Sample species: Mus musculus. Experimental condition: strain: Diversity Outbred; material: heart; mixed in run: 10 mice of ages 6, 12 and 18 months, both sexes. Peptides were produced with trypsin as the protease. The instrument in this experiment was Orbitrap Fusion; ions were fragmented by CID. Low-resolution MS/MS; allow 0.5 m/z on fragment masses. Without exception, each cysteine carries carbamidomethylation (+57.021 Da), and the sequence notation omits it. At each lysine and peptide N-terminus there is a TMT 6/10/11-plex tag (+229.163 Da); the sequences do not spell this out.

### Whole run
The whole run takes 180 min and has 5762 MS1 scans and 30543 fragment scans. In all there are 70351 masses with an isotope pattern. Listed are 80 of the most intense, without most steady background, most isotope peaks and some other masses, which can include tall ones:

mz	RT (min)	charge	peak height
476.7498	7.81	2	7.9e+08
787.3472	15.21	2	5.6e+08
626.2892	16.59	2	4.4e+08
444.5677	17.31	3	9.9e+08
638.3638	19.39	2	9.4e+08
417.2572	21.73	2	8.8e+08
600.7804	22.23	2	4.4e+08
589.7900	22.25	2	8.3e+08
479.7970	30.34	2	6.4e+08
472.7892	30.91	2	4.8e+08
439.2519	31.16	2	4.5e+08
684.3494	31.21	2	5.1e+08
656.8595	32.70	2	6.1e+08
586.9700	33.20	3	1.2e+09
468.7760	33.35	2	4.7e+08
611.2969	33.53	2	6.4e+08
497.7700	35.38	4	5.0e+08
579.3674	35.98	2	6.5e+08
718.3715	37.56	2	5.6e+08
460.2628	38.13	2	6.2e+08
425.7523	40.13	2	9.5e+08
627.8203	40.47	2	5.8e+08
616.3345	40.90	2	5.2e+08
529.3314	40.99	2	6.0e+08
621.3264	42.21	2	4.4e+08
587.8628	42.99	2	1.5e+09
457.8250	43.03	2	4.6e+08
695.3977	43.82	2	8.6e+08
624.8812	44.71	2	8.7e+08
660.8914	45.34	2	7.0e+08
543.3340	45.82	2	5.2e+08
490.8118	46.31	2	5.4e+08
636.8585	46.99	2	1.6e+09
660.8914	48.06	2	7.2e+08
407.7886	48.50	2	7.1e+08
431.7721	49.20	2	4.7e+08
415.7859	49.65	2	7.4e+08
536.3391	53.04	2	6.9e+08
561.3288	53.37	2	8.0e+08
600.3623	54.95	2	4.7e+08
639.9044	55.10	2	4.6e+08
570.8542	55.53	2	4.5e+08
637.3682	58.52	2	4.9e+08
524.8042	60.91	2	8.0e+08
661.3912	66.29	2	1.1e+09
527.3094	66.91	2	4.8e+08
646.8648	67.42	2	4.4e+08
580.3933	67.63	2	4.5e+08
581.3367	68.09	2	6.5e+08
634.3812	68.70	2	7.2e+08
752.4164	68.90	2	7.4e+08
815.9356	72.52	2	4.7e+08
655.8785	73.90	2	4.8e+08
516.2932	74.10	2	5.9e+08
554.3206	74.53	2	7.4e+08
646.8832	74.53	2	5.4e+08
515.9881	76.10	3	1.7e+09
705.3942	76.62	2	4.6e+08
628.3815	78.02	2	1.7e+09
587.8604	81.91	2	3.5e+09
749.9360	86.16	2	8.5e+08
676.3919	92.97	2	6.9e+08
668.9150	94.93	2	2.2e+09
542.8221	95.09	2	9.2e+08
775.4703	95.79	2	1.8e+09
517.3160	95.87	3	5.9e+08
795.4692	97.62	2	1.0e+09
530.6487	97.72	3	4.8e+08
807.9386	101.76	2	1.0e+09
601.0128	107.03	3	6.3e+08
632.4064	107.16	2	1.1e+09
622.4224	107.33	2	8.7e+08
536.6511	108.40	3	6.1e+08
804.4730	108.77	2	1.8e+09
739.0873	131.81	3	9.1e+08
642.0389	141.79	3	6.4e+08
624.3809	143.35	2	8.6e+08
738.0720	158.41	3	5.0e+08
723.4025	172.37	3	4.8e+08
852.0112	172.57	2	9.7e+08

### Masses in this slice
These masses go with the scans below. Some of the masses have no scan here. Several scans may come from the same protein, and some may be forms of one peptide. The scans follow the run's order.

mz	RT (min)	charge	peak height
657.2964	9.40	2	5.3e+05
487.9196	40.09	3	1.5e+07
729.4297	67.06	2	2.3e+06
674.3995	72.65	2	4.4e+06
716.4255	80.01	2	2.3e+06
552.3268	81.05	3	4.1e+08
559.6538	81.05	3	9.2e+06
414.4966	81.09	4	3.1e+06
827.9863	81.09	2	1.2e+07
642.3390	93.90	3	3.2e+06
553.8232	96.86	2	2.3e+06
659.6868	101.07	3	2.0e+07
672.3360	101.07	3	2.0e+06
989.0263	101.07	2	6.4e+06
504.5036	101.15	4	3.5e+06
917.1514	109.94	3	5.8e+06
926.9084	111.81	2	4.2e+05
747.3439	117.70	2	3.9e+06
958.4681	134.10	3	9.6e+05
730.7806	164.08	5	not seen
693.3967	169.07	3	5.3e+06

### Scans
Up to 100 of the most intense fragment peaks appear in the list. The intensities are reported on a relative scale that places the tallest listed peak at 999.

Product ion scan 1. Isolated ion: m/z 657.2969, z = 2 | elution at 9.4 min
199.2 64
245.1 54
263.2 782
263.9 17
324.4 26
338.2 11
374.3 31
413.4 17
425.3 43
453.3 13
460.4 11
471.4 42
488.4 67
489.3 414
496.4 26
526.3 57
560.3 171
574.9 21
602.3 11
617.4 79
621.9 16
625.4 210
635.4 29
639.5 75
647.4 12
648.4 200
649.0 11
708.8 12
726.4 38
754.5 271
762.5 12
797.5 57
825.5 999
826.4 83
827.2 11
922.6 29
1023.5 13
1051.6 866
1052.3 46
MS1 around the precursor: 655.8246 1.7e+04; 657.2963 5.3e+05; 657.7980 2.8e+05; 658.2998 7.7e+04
Candidates, best first:
1. EEEHAPEPM[Oxidation] 0.99
Source protein: Cardiomyopathy-associated protein 5 (Cmya5, Q70KF4)
Fragment assignments: b(5) at 825.5 | b(7) at 1051.6 | y(2) at 263.2 | y(4) at 489.3 | b(4) at 754.5 | prec-H2O++ at 648.4 | y(5) at 560.3 | y(7) at 826.4 | b(3) at 617.4 | b(2) at 488.4 | a(5) at 797.5 | b(7)++ at 526.3 | y(2)-H2O at 245.1 | a(4) at 726.4 | y(3)-H2O at 374.3 | b(6) at 922.6 | b(8)++ at 574.9 | a(2) at 460.4 | y(7) isotope at 827.2

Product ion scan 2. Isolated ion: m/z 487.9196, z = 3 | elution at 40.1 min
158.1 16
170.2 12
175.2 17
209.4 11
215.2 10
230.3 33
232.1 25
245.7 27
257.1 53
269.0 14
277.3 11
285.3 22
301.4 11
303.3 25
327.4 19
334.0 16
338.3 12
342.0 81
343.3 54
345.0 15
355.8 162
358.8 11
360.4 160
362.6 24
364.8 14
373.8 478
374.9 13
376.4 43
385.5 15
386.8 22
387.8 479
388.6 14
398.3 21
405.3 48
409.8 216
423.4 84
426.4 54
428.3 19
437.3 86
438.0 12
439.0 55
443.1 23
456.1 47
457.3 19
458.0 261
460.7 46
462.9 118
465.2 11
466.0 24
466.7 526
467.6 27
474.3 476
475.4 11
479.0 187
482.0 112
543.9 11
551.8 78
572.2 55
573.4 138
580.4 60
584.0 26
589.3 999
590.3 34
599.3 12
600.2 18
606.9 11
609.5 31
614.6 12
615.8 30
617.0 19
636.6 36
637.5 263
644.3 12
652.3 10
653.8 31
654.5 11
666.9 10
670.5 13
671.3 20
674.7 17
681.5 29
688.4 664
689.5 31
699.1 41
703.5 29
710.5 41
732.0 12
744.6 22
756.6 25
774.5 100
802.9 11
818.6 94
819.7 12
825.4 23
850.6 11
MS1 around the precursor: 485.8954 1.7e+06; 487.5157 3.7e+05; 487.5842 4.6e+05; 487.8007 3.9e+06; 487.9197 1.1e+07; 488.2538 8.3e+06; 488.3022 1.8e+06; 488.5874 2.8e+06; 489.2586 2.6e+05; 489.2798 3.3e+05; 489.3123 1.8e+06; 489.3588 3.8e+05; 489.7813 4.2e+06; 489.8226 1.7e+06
Candidates, best first:
1. LM[Oxidation]FHVDNGAGR 0.99
Source protein: Laminin subunit alpha-2 (Lama2, Q60675)
Fragment assignments: y(6) at 589.3 | y(7) at 688.4 | b(4)++ at 387.8 | y(5) at 474.3 | b(3) at 637.5 | y(4) at 360.4 | prec-H2O+++ at 482.0 | b(4) at 774.5 | b(5)++ at 437.3 | b(8)++ at 580.4 | b(1) at 343.3 | y(6) isotope at 590.3 | y(7) isotope at 689.5 | a(3) at 609.5 | b(4)-H2O at 756.6 | y(3) at 303.3 | y(3)-H2O at 285.3 | y(5) isotope at 475.4

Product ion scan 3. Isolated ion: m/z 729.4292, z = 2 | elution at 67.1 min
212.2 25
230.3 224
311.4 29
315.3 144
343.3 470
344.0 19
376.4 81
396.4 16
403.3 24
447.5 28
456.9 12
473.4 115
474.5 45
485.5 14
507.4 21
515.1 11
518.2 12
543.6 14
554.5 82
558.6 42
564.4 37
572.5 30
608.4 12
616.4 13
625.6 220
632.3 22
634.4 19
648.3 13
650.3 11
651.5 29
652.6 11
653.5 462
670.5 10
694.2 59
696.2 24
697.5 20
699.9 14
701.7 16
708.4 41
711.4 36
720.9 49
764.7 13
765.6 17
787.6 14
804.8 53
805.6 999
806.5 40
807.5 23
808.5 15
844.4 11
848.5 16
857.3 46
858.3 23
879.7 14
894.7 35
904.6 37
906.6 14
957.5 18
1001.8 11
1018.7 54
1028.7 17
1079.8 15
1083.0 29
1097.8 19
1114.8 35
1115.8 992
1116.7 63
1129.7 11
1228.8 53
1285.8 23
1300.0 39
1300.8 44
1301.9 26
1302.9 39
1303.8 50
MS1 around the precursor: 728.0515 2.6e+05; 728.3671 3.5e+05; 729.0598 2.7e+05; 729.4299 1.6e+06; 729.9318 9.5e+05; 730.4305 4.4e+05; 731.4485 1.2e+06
Candidates, best first:
1. LPNVPGSGMK 0.99
Source protein: Cardiomyopathy-associated protein 5 (Cmya5, Q70KF4)
Fragment assignments: y(6) at 805.6 | y(9) at 1115.8 | b(1) at 343.3 | b(4) at 653.5 | a(4) at 625.6 | a(1) at 315.3 | b(3) at 554.5 | y(1) at 376.4 | y(9) isotope at 1116.7 | y(8) at 1018.7 | y(9)++ at 558.6 | y(5) at 708.4 | y(6) isotope at 806.5 | y(7) at 904.6 | y(3) at 564.4 | b(7) at 894.7 | y(4) at 651.5 | y(6)++ at 403.3 | y(2) at 507.4 | y(4) isotope at 652.6

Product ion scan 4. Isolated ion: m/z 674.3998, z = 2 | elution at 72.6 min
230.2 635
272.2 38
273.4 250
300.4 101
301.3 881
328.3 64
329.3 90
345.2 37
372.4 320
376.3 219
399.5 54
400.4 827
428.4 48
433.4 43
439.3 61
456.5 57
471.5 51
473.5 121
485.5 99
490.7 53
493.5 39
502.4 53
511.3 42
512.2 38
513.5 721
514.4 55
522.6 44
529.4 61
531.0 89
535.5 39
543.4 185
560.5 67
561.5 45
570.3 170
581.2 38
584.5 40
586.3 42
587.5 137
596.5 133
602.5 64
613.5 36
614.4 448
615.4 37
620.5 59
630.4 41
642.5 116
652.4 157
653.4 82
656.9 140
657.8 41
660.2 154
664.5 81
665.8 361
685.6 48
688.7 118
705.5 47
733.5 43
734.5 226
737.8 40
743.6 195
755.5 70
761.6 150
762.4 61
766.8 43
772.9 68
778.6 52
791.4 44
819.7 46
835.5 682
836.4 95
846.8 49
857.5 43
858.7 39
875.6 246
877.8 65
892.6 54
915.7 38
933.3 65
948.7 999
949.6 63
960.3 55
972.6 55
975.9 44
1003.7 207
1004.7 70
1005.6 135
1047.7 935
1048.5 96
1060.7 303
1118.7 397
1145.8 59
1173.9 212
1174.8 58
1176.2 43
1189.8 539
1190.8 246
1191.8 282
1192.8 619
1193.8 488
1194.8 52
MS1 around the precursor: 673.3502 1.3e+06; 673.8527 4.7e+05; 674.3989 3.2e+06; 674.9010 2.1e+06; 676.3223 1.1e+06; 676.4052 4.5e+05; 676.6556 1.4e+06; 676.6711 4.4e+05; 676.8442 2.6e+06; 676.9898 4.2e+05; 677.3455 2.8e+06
Candidates, best first:
1. AVITFNQGLR 0.99
Source protein: Acetyl-coenzyme A synthetase 2-like, mitochondrial (Acss1, Q99NB1)
Fragment assignments: y(8) at 948.7 | y(9) at 1047.7 | b(1) at 301.3 | b(2) at 400.4 | b(3) at 513.5 | y(7) at 835.5 | b(4) at 614.4 | prec-H2O++ at 665.8 | a(2) at 372.4 | b(8) at 1060.7 | a(1) at 273.4 | b(6) at 875.6 | y(6) at 734.5 | b(9) at 1173.9 | b(7) at 1003.7 | b(5)-H2O at 743.6 | y(5)-NH3 at 570.3 | b(5) at 761.6 | y(5) at 587.5 | b(4)-H2O at 596.5 | y(4) at 473.5 | a(3) at 485.5 | y(9) isotope at 1048.5 | y(7) isotope at 836.4 | b(7) isotope at 1004.7 | y(3)-NH3 at 328.3 | y(8) isotope at 949.6 | b(5) isotope at 762.4 | a(9) at 1145.8 | b(9) isotope at 1174.8 | y(4)-NH3 at 456.5 | b(3) isotope at 514.4 | b(6)-H2O at 857.5 | b(4) isotope at 615.4

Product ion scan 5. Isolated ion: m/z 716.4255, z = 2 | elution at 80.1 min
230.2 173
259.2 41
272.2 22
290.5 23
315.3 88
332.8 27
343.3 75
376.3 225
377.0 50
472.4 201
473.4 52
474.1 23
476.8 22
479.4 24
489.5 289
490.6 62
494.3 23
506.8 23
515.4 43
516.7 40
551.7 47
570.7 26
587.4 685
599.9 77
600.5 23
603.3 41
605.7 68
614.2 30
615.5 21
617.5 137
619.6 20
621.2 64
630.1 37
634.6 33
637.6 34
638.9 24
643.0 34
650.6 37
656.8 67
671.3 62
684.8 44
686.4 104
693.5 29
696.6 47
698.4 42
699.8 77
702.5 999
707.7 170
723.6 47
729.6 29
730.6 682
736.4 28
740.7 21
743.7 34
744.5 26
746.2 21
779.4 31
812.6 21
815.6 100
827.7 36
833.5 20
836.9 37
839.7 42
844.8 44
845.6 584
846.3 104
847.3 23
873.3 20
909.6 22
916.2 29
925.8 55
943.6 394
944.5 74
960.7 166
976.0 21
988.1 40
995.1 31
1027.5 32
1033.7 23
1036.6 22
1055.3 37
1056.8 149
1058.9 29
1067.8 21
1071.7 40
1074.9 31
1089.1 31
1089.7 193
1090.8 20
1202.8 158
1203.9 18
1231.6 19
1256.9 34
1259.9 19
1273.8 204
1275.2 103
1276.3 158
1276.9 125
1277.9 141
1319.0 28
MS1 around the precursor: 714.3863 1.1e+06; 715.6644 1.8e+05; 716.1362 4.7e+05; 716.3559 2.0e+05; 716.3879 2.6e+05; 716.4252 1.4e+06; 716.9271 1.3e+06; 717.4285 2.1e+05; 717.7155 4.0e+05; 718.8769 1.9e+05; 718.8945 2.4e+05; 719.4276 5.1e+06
Candidates, best first:
1. LEDDLQIK 0.99
Source protein: Serine/threonine-protein kinase TNNI3K (Tnni3k, Q5GIG6)
Fragment assignments: b(4) at 702.5 | b(3) at 587.4 | y(4) at 730.6 | y(5) at 845.6 | b(6) at 943.6 | y(2) at 489.5 | y(1) at 376.3 | b(2) at 472.4 | y(7) at 1089.7 | prec-H2O++ at 707.7 | y(6) at 960.7 | b(7) at 1056.8 | y(3) at 617.5 | b(5) at 815.6 | a(1) at 315.3 | b(1) at 343.3 | b(6) isotope at 944.5 | y(2) isotope at 490.6 | b(2) isotope at 473.4 | y(7)-H2O at 1071.7 | y(5)-H2O at 827.7 | y(3)-NH3 at 600.5 | y(7) isotope at 1090.8

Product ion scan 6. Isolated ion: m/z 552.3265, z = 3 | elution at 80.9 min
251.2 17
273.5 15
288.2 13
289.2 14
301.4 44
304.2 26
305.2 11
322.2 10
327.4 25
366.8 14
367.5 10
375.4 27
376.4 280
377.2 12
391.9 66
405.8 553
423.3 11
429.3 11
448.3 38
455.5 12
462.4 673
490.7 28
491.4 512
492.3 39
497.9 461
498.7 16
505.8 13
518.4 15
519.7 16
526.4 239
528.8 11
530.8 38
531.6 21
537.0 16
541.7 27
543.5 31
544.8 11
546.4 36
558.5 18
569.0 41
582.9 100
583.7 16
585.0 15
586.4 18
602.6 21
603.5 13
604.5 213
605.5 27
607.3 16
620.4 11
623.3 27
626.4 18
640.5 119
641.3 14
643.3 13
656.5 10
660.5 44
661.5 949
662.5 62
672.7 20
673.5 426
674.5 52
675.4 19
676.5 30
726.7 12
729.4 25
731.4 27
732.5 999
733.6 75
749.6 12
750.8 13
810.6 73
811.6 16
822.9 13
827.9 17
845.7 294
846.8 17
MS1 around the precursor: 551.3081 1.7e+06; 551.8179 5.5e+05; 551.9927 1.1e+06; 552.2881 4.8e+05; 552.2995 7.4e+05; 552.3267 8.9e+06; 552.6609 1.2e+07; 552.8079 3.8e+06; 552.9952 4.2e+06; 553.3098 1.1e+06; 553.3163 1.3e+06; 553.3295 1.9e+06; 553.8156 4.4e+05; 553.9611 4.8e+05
Candidates, best first:
1. APGFAHLAGLDK 0.99
Source protein: NADH dehydrogenase [ubiquinone] iron-sulfur protein 2, mitochondrial (Ndufs2, Q91WD5)
Fragment assignments: y(5) at 732.5 | y(4) at 661.5 | b(7)++ at 462.4 | b(6)++ at 405.8 | y(2) at 491.4 | b(8)++ at 497.9 | b(5) at 673.5 | y(6) at 845.7 | y(1) at 376.4 | b(9)++ at 526.4 | y(3) at 604.5 | b(11)++ at 640.5 | b(10)++ at 582.9 | y(5) isotope at 733.6 | b(6) at 810.6 | y(4) isotope at 662.5 | b(5) isotope at 674.5 | b(1) at 301.4 | y(2) isotope at 492.3 | y(3) isotope at 605.5 | b(4) at 602.6 | y(6) isotope at 846.8 | b(6) isotope at 811.6 | y(1) isotope at 377.2

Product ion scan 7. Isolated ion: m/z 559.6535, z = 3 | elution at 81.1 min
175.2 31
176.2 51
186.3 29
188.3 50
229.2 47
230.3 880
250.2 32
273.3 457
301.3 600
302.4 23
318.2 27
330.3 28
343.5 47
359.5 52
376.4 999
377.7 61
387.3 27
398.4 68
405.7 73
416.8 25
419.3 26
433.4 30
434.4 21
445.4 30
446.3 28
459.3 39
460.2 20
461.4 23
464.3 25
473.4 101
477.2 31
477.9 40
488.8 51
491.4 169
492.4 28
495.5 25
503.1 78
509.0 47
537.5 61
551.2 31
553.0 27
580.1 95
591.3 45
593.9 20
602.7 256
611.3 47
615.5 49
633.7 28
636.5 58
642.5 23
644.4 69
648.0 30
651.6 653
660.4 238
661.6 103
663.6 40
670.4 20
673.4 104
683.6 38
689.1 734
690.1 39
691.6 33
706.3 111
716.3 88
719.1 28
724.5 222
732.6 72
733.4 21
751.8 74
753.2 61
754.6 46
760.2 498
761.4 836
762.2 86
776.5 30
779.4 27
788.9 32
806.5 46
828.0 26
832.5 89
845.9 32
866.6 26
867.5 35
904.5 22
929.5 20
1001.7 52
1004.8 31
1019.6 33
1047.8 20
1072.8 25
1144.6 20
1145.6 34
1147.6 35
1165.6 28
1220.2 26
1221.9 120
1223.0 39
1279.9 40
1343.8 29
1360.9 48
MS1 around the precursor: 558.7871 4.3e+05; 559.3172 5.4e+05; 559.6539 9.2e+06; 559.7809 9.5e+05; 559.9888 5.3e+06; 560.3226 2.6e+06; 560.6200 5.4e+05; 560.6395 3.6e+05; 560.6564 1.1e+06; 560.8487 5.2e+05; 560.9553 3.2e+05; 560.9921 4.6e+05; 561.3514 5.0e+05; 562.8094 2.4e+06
Candidates, best first: no peptide assigned

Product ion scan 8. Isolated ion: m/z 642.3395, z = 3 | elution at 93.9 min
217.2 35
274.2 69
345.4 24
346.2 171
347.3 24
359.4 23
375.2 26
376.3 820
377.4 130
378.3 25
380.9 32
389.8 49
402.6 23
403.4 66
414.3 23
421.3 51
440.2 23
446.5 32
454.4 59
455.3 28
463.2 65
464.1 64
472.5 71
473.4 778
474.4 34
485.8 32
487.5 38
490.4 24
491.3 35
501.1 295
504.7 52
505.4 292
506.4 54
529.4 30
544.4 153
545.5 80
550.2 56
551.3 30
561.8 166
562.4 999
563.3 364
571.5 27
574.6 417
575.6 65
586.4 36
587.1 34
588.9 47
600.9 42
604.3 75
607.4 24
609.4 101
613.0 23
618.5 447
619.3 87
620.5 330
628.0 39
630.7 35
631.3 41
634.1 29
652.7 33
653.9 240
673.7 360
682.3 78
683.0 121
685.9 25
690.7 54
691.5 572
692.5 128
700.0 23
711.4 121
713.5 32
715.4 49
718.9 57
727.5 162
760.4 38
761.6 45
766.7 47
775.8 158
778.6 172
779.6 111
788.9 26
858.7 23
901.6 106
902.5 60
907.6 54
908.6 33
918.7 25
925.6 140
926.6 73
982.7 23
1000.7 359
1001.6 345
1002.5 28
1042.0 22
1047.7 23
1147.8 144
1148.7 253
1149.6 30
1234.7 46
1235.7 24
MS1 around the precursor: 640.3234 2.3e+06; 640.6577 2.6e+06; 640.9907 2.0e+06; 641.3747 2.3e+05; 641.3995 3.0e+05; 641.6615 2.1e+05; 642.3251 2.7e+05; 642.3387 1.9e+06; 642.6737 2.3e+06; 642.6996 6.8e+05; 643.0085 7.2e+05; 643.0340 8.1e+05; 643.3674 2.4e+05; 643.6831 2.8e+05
Candidates, best first:
1. EVQEWVFSEGEK 0.99
Source protein: Cardiomyopathy-associated protein 5 (Cmya5, Q70KF4)
Fragment assignments: y(3) at 562.4 | y(1) at 376.3 | y(4) at 691.5 | b(7)++ at 574.6 | y(3) isotope at 563.3 | b(9)-H2O++ at 673.7 | b(6) at 1000.7 | b(6)++ at 501.1 | y(2) at 505.4 | y(5) at 778.6 | y(4)++ at 346.2 | y(3)-H2O at 544.4 | b(7) at 1147.8 | y(6) at 925.6 | y(1) isotope at 377.4 | y(4) isotope at 692.5 | y(5) isotope at 779.6 | b(5) at 901.6 | y(6) isotope at 926.6 | b(5) isotope at 902.5 | y(2) isotope at 506.4 | b(4) at 715.4 | b(8) at 1234.7 | y(5)-H2O at 760.4 | b(3) at 586.4 | b(8) isotope at 1235.7

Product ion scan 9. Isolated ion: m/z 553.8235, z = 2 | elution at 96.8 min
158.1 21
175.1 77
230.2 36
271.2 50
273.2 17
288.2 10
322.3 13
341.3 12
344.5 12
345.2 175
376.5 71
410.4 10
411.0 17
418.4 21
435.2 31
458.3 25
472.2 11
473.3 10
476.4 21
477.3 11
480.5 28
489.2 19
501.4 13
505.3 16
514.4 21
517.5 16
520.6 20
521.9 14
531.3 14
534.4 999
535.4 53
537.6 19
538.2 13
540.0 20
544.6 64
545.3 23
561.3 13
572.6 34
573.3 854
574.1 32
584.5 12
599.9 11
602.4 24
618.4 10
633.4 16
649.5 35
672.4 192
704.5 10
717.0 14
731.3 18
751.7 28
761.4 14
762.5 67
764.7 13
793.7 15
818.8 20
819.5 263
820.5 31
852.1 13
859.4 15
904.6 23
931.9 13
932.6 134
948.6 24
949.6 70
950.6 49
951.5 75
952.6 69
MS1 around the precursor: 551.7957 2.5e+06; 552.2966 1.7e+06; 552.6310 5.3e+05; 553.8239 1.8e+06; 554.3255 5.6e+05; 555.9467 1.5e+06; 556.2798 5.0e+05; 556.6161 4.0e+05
Candidates, best first:
1. DLDVFLR 0.99
Source protein: Membrane-associated guanylate kinase, WW and PDZ domain-containing protein 3 (Magi3, Q9EQJ9)
Fragment assignments: y(4) at 534.4 | b(3) at 573.3 | b(5) at 819.5 | b(4) at 672.4 | b(1) at 345.2 | b(6) at 932.6 | y(1) at 175.1 | y(6) at 762.5 | y(4) isotope at 535.4 | y(2)-NH3 at 271.2 | y(5) at 649.5 | b(3) isotope at 574.1 | y(3) at 435.2 | b(5) isotope at 820.5 | b(2) at 458.3 | a(6) at 904.6 | y(1)-NH3 at 158.1

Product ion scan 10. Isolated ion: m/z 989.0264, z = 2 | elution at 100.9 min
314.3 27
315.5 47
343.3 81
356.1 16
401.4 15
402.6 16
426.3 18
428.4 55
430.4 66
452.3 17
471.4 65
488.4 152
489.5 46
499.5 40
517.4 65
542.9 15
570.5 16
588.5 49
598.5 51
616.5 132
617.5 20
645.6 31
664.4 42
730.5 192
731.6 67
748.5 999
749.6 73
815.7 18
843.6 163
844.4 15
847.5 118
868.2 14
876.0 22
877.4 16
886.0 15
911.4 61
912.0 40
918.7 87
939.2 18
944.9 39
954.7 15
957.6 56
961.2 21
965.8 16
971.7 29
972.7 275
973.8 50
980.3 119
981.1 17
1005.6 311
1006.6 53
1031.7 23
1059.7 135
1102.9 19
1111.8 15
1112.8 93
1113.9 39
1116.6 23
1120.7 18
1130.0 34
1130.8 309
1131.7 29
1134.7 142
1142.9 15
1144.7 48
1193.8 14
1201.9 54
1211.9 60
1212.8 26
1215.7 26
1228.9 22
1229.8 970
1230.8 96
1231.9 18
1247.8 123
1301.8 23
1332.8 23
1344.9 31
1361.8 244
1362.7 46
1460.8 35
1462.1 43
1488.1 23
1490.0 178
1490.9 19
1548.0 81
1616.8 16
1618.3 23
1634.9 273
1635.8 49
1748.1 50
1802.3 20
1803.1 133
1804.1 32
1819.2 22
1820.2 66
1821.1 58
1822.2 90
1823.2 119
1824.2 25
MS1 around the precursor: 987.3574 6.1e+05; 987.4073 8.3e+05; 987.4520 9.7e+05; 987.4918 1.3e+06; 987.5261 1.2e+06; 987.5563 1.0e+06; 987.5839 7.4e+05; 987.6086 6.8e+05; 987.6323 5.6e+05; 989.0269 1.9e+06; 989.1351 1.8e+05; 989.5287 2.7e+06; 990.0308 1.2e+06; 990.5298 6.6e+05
Candidates, best first:
1. LSSVNLESAVPYPTDR 0.99
Source protein: Laminin subunit alpha-2 (Lama2, Q60675)
Fragment assignments: y(6) at 748.5 | b(10) at 1229.8 | y(9) at 1005.6 | b(9) at 1130.8 | b(7) at 972.7 | y(15) at 1634.9 | y(12) at 1361.8 | b(5) at 730.5 | b(12) at 1490.0 | b(6) at 843.6 | y(4) at 488.4 | y(10) at 1134.7 | b(8) at 1059.7 | b(15) at 1803.1 | b(4) at 616.5 | y(11) at 1247.8 | prec-H2O++ at 980.3 | y(7) at 847.5 | b(10) isotope at 1230.8 | b(9)-H2O at 1112.8 | y(8) at 918.7 | b(1) at 343.3 | y(14) at 1548.0 | y(6) isotope at 749.6 | b(2) at 430.4 | y(4)-NH3 at 471.4 | b(3) at 517.4 | b(10)-H2O at 1211.9 | a(10) at 1201.9 | y(9) isotope at 1006.6 | b(4)-H2O at 598.5 | b(7) isotope at 973.8 | y(15) isotope at 1635.8 | a(4) at 588.5 | a(1) at 315.5 | y(12) isotope at 1362.7 | b(3)-H2O at 499.5 | b(9)-H2O isotope at 1113.9 | y(13) at 1460.8 | b(15) isotope at 1804.1 | y(12)-NH3 at 1344.9 | b(9) isotope at 1131.7 | a(8) at 1031.7 | y(10)-H2O at 1116.6 | b(4) isotope at 617.5 | b(12) isotope at 1490.9 | b(7)-H2O at 954.7

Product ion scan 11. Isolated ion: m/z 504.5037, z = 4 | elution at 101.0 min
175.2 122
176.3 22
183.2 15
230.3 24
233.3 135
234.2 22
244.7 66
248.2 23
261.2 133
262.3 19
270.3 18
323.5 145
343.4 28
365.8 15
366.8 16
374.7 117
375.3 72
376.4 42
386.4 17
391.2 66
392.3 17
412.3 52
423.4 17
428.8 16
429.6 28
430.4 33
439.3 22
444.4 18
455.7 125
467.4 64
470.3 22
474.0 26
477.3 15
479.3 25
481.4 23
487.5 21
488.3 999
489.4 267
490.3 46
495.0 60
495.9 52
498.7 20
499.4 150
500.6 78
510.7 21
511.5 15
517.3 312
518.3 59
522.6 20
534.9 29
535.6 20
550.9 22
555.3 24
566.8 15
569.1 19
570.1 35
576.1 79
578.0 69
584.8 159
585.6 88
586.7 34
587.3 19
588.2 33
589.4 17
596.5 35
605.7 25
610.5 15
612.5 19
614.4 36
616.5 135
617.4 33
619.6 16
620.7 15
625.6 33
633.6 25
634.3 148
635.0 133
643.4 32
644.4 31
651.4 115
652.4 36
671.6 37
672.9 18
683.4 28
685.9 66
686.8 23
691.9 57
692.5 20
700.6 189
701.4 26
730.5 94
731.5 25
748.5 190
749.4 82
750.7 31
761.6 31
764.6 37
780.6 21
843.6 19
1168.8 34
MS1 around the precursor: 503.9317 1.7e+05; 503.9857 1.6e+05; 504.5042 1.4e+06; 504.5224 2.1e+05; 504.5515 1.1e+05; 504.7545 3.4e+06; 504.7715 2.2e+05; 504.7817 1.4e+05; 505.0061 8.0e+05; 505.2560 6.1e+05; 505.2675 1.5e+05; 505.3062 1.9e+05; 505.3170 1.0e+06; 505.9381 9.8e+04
Against scan 10, this peptide measures about 37.95 Da heavier. Shared peaks include scan 10's b(1), b(2), b(3), b(4), b(5), y(4) and y(6). Shifted by that mass: that scan's b(9) to 1168.8.
Candidates, best first:
1. LSSVNLESAVPYPTDR plus a calcium ion in place of two protons (+37.947 Da), site not determined 0.90
Source protein: Laminin subunit alpha-2 (Lama2, Q60675)
Fragment assignments: y(4) at 488.3 | b(3) at 517.3 | y(6) at 748.5 | y(12)++ at 700.6 | b(9)++ at 584.8 | b(3)-H2O at 499.4 | b(4) at 616.5 | y(1) at 175.2 | y(6)++ at 374.7 | y(5) at 651.4 | b(5) at 730.5 | y(6) isotope at 749.4 | y(3) at 391.2 | y(4)++ at 244.7 | b(3) isotope at 518.3 | b(2)-H2O at 412.3 | b(12)++ at 764.6 | y(5) isotope at 652.4 | b(9) at 1168.8 | b(2) at 430.4 | b(4) isotope at 617.4 | y(11)++ at 643.4 | b(1) at 343.4 | b(5) isotope at 731.5 | y(4)-H2O at 470.3 | y(3) isotope at 392.3

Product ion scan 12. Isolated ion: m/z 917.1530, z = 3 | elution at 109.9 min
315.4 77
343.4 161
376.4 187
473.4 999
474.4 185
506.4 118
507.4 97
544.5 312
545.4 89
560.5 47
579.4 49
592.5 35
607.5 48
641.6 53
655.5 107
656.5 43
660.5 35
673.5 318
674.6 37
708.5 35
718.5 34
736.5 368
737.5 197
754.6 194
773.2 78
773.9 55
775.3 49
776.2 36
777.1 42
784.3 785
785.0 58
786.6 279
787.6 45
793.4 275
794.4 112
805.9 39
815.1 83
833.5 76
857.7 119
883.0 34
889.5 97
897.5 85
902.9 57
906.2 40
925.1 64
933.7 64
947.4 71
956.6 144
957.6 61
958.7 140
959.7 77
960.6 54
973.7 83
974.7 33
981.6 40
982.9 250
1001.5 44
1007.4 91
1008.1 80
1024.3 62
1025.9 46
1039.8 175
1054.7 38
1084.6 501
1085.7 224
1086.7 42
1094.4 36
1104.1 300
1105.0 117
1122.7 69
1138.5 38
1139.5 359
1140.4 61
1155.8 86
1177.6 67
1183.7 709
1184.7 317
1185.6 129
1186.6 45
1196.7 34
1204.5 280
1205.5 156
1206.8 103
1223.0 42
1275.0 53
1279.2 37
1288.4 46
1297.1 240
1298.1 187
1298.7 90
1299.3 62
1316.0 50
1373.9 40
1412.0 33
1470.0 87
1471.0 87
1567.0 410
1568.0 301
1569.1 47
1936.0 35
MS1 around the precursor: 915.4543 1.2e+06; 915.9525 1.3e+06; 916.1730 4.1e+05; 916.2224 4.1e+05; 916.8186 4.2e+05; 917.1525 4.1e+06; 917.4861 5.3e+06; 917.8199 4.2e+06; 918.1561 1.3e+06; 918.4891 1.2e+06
Candidates, best first: unknown

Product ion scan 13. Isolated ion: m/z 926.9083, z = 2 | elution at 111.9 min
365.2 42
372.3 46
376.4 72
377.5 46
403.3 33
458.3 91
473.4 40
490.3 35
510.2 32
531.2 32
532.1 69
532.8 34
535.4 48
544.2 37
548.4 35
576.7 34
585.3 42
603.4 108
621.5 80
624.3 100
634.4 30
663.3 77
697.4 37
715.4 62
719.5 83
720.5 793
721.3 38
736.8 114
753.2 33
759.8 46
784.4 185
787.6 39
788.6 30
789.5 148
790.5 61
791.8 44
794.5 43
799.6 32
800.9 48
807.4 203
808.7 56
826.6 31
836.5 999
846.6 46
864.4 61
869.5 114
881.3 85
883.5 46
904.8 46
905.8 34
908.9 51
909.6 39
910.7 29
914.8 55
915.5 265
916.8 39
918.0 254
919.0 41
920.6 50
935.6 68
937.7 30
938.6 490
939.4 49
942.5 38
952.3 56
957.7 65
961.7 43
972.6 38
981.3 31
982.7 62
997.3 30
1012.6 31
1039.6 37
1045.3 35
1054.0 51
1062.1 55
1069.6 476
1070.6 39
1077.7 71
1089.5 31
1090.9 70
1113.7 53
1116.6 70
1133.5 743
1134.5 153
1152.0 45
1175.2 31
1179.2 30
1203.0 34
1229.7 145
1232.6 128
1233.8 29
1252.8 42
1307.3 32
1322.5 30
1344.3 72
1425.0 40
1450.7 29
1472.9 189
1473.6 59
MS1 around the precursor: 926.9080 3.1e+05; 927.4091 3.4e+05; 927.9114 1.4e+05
Candidates, best first:
1. LDYVSMMCNEQAY 0.99
Source protein: NADH dehydrogenase [ubiquinone] iron-sulfur protein 2, mitochondrial (Ndufs2, Q91WD5)
Fragment assignments: b(4) at 720.5 | y(9) at 1133.5 | b(6) at 938.6 | b(7) at 1069.6 | y(7) at 915.5 | prec-H2O++ at 918.0 | b(5) at 807.4 | b(10) at 1472.9 | y(6) at 784.4 | y(9) isotope at 1134.5 | b(5)-H2O at 789.5 | b(8) at 1229.7 | y(10) at 1232.6 | b(3)-H2O at 603.4 | y(5) at 624.3 | b(2) at 458.3 | b(3) at 621.5 | b(5)-H2O isotope at 790.5 | b(6)-H2O at 920.6 | b(6) isotope at 939.4 | b(7) isotope at 1070.6 | b(4) isotope at 721.3 | y(10) isotope at 1233.8

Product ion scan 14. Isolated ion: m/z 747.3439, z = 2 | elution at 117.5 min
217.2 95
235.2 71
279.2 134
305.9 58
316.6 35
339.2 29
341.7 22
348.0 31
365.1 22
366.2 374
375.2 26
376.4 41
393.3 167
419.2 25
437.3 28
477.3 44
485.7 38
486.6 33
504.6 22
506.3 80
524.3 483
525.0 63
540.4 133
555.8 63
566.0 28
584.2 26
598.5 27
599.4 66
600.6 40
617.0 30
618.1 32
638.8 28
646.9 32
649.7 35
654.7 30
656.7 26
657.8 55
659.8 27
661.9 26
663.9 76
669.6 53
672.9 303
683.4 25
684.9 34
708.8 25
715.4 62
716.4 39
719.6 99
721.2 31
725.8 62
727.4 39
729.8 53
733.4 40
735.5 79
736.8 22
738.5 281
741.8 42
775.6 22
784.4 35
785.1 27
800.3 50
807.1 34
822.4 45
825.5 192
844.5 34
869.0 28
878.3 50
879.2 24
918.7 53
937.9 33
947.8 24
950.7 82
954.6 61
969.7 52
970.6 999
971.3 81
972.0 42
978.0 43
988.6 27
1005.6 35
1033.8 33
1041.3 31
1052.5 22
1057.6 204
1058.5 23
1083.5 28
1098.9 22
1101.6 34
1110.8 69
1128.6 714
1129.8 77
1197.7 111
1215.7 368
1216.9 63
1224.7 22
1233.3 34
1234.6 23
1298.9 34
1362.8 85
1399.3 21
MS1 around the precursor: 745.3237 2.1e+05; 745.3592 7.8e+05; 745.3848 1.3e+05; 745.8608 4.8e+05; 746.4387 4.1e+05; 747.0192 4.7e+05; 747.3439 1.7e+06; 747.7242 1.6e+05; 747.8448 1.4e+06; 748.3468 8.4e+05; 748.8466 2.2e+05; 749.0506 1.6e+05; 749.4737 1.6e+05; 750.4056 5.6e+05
Candidates, best first:
1. YFEN[Deamidated]WSASM[Oxidation]I 0.99
Source protein: Cytochrome c oxidase subunit 2 (Mtco2, P00405)
Fragment assignments: b(5) at 970.6 | b(7) at 1128.6 | y(5) at 524.3 | y(3) at 366.2 | b(8) at 1215.7 | prec-H2O++ at 738.5 | b(6) at 1057.6 | y(7) at 825.5 | b(1) at 393.3 | y(2) at 279.2 | b(2) at 540.4 | b(8)-H2O at 1197.7 | b(9) at 1362.8 | y(5)-H2O at 506.3 | b(7) isotope at 1129.8 | y(8) at 954.6 | b(4) at 784.4 | y(9) at 1101.6 | y(9)-H2O at 1083.5 | y(4) at 437.3 | b(6) isotope at 1058.5

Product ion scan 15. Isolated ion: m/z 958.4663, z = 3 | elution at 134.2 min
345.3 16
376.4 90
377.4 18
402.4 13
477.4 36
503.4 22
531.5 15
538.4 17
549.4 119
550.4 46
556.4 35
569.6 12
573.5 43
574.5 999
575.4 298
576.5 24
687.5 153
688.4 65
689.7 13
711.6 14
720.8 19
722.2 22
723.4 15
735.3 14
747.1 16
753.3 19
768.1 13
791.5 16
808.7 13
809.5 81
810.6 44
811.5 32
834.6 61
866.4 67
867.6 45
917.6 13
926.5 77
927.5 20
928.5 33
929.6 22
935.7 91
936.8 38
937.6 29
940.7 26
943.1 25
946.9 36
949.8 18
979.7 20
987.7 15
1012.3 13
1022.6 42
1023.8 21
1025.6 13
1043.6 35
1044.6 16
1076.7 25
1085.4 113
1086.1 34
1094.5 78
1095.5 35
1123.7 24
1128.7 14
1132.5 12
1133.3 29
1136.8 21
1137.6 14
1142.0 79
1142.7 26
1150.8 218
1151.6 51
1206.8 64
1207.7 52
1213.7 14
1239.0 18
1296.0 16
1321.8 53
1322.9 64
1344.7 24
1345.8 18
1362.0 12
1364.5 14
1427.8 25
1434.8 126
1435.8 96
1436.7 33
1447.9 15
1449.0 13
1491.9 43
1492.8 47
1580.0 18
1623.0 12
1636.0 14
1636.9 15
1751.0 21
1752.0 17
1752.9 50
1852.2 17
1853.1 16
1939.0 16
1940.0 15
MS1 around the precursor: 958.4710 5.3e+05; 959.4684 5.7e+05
Candidates, best first:
1. N[Deamidated]GFPYFSYDLGSGDTSTM[Oxidation]IPTK 0.98
Source protein: Laminin subunit alpha-2 (Lama2, Q60675)
Fragment assignments: y(3) at 574.5 | y(3) isotope at 575.4 | b(19)++ at 1150.8 | y(4) at 687.5 | b(10) at 1434.8 | b(3) at 549.4 | b(18)-H2O++ at 1085.4 | b(10) isotope at 1435.8 | y(6) at 935.7 | y(1) at 376.4 | b(5) at 809.5 | b(15)++ at 926.5 | y(4) isotope at 688.4 | b(8) at 1206.8 | b(9) at 1321.8 | b(8) isotope at 1207.7 | b(11) isotope at 1492.8 | b(3) isotope at 550.4 | b(5) isotope at 810.6 | b(11) at 1491.9 | y(7) at 1022.6 | y(6) isotope at 936.8 | y(2) at 477.4 | y(3)-H2O at 556.4 | b(7) at 1043.6 | a(6) at 928.5 | y(8) at 1123.7 | y(7) isotope at 1023.8 | b(14) at 1751.0 | y(1) isotope at 377.4 | b(14) isotope at 1752.0 | b(7) isotope at 1044.6

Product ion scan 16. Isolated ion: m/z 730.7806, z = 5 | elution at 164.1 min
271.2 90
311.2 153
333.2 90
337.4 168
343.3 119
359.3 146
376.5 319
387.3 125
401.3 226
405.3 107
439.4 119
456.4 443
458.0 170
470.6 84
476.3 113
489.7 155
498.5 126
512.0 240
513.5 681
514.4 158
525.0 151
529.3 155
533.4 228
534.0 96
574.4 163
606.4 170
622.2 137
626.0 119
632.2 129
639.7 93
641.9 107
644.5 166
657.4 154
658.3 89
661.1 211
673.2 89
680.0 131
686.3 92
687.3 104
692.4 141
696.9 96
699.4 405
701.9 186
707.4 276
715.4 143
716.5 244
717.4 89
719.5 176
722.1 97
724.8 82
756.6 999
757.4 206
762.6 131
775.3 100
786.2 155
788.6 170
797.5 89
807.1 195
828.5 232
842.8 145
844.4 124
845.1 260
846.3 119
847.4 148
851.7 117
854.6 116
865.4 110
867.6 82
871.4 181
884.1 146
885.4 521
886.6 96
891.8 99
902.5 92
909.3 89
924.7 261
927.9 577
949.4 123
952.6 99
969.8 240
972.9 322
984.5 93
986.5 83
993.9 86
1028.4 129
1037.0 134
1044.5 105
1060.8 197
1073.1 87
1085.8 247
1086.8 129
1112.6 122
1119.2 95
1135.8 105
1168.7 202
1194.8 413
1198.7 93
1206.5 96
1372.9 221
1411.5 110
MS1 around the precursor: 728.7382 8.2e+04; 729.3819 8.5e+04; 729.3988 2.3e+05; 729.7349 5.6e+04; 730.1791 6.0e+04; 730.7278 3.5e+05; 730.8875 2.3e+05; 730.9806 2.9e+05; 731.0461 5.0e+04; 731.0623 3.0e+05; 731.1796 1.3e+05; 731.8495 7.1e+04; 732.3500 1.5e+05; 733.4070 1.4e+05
Candidates, best first:
1. LPGCVPAAAQPGSYPALSAQAAQEPAAFWGPLAR 0.90
Source protein: Acetyl-coenzyme A synthetase 2-like, mitochondrial (Acss1, Q99NB1)
Fragment assignments: b(5) at 756.6 | y(5) at 513.5 | y(4) at 456.4 | b(10) at 1194.8 | y(6) at 699.4 | b(7) at 924.7 | y(10) at 1085.8 | b(5) isotope at 757.4 | y(5) isotope at 514.4 | b(4) at 657.4 | y(3) at 359.3 | y(10) isotope at 1086.8 | y(4)-NH3 at 439.4 | b(1) at 343.3 | b(21)++ at 1119.2

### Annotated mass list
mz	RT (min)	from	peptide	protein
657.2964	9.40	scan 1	EEEHAPEPM[Oxidation]	Cmya5
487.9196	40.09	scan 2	LM[Oxidation]FHVDNGAGR	Lama2
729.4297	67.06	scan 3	LPNVPGSGMK	Cmya5
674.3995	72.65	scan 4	AVITFNQGLR	Acss1
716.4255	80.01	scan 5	LEDDLQIK	Tnni3k
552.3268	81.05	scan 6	APGFAHLAGLDK	Ndufs2
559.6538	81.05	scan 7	unlabelled	-
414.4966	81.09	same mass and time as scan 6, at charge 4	APGFAHLAGLDK	Ndufs2
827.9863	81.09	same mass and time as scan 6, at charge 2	APGFAHLAGLDK	Ndufs2
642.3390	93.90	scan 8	EVQEWVFSEGEK	Cmya5
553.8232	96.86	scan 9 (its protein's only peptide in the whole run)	DLDVFLR	Magi3 (rests on one peptide)
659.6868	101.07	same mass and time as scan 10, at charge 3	LSSVNLESAVPYPTDR	Lama2
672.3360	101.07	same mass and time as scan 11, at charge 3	LSSVNLESAVPYPTDR with a calcium ion in place of two protons (+37.947 Da); the site is not settled	Lama2
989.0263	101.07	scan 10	LSSVNLESAVPYPTDR	Lama2
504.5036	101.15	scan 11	LSSVNLESAVPYPTDR with a calcium ion in place of two protons (+37.947 Da) (unlocalised)	Lama2
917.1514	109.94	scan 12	unlabelled	-
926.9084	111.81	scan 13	LDYVSMMCNEQAY	Ndufs2
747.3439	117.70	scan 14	YFEN[Deamidated]WSASM[Oxidation]I	Mtco2
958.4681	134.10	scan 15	N[Deamidated]GFPYFSYDLGSGDTSTM[Oxidation]IPTK	Lama2
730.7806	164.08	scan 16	LPGCVPAAAQPGSYPALSAQAAQEPAAFWGPLAR	Acss1
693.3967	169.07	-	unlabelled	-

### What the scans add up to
- Scans 1, 3 and 8: 3 peptides of Cardiomyopathy-associated protein 5 (Cmya5, Q70KF4). These scans cover residues 675-683, 1405-1414 and 2323-2334 of its 3739 residues.
- Scans 2, 10, 11 and 15: 3 peptides of Laminin subunit alpha-2 (Lama2, Q60675). These scans cover residues 696-711, 2816-2837 and 2993-3003 of its 3118 residues.
- Scans 4 and 16: 2 peptides of Acetyl-coenzyme A synthetase 2-like, mitochondrial (Acss1, Q99NB1). These scans cover residues 38-71 and 208-217 of its 682 residues.
- Scans 6 and 13: 2 peptides of NADH dehydrogenase [ubiquinone] iron-sulfur protein 2, mitochondrial (Ndufs2, Q91WD5). These scans cover residues 139-151 and 426-437 of its 463 residues.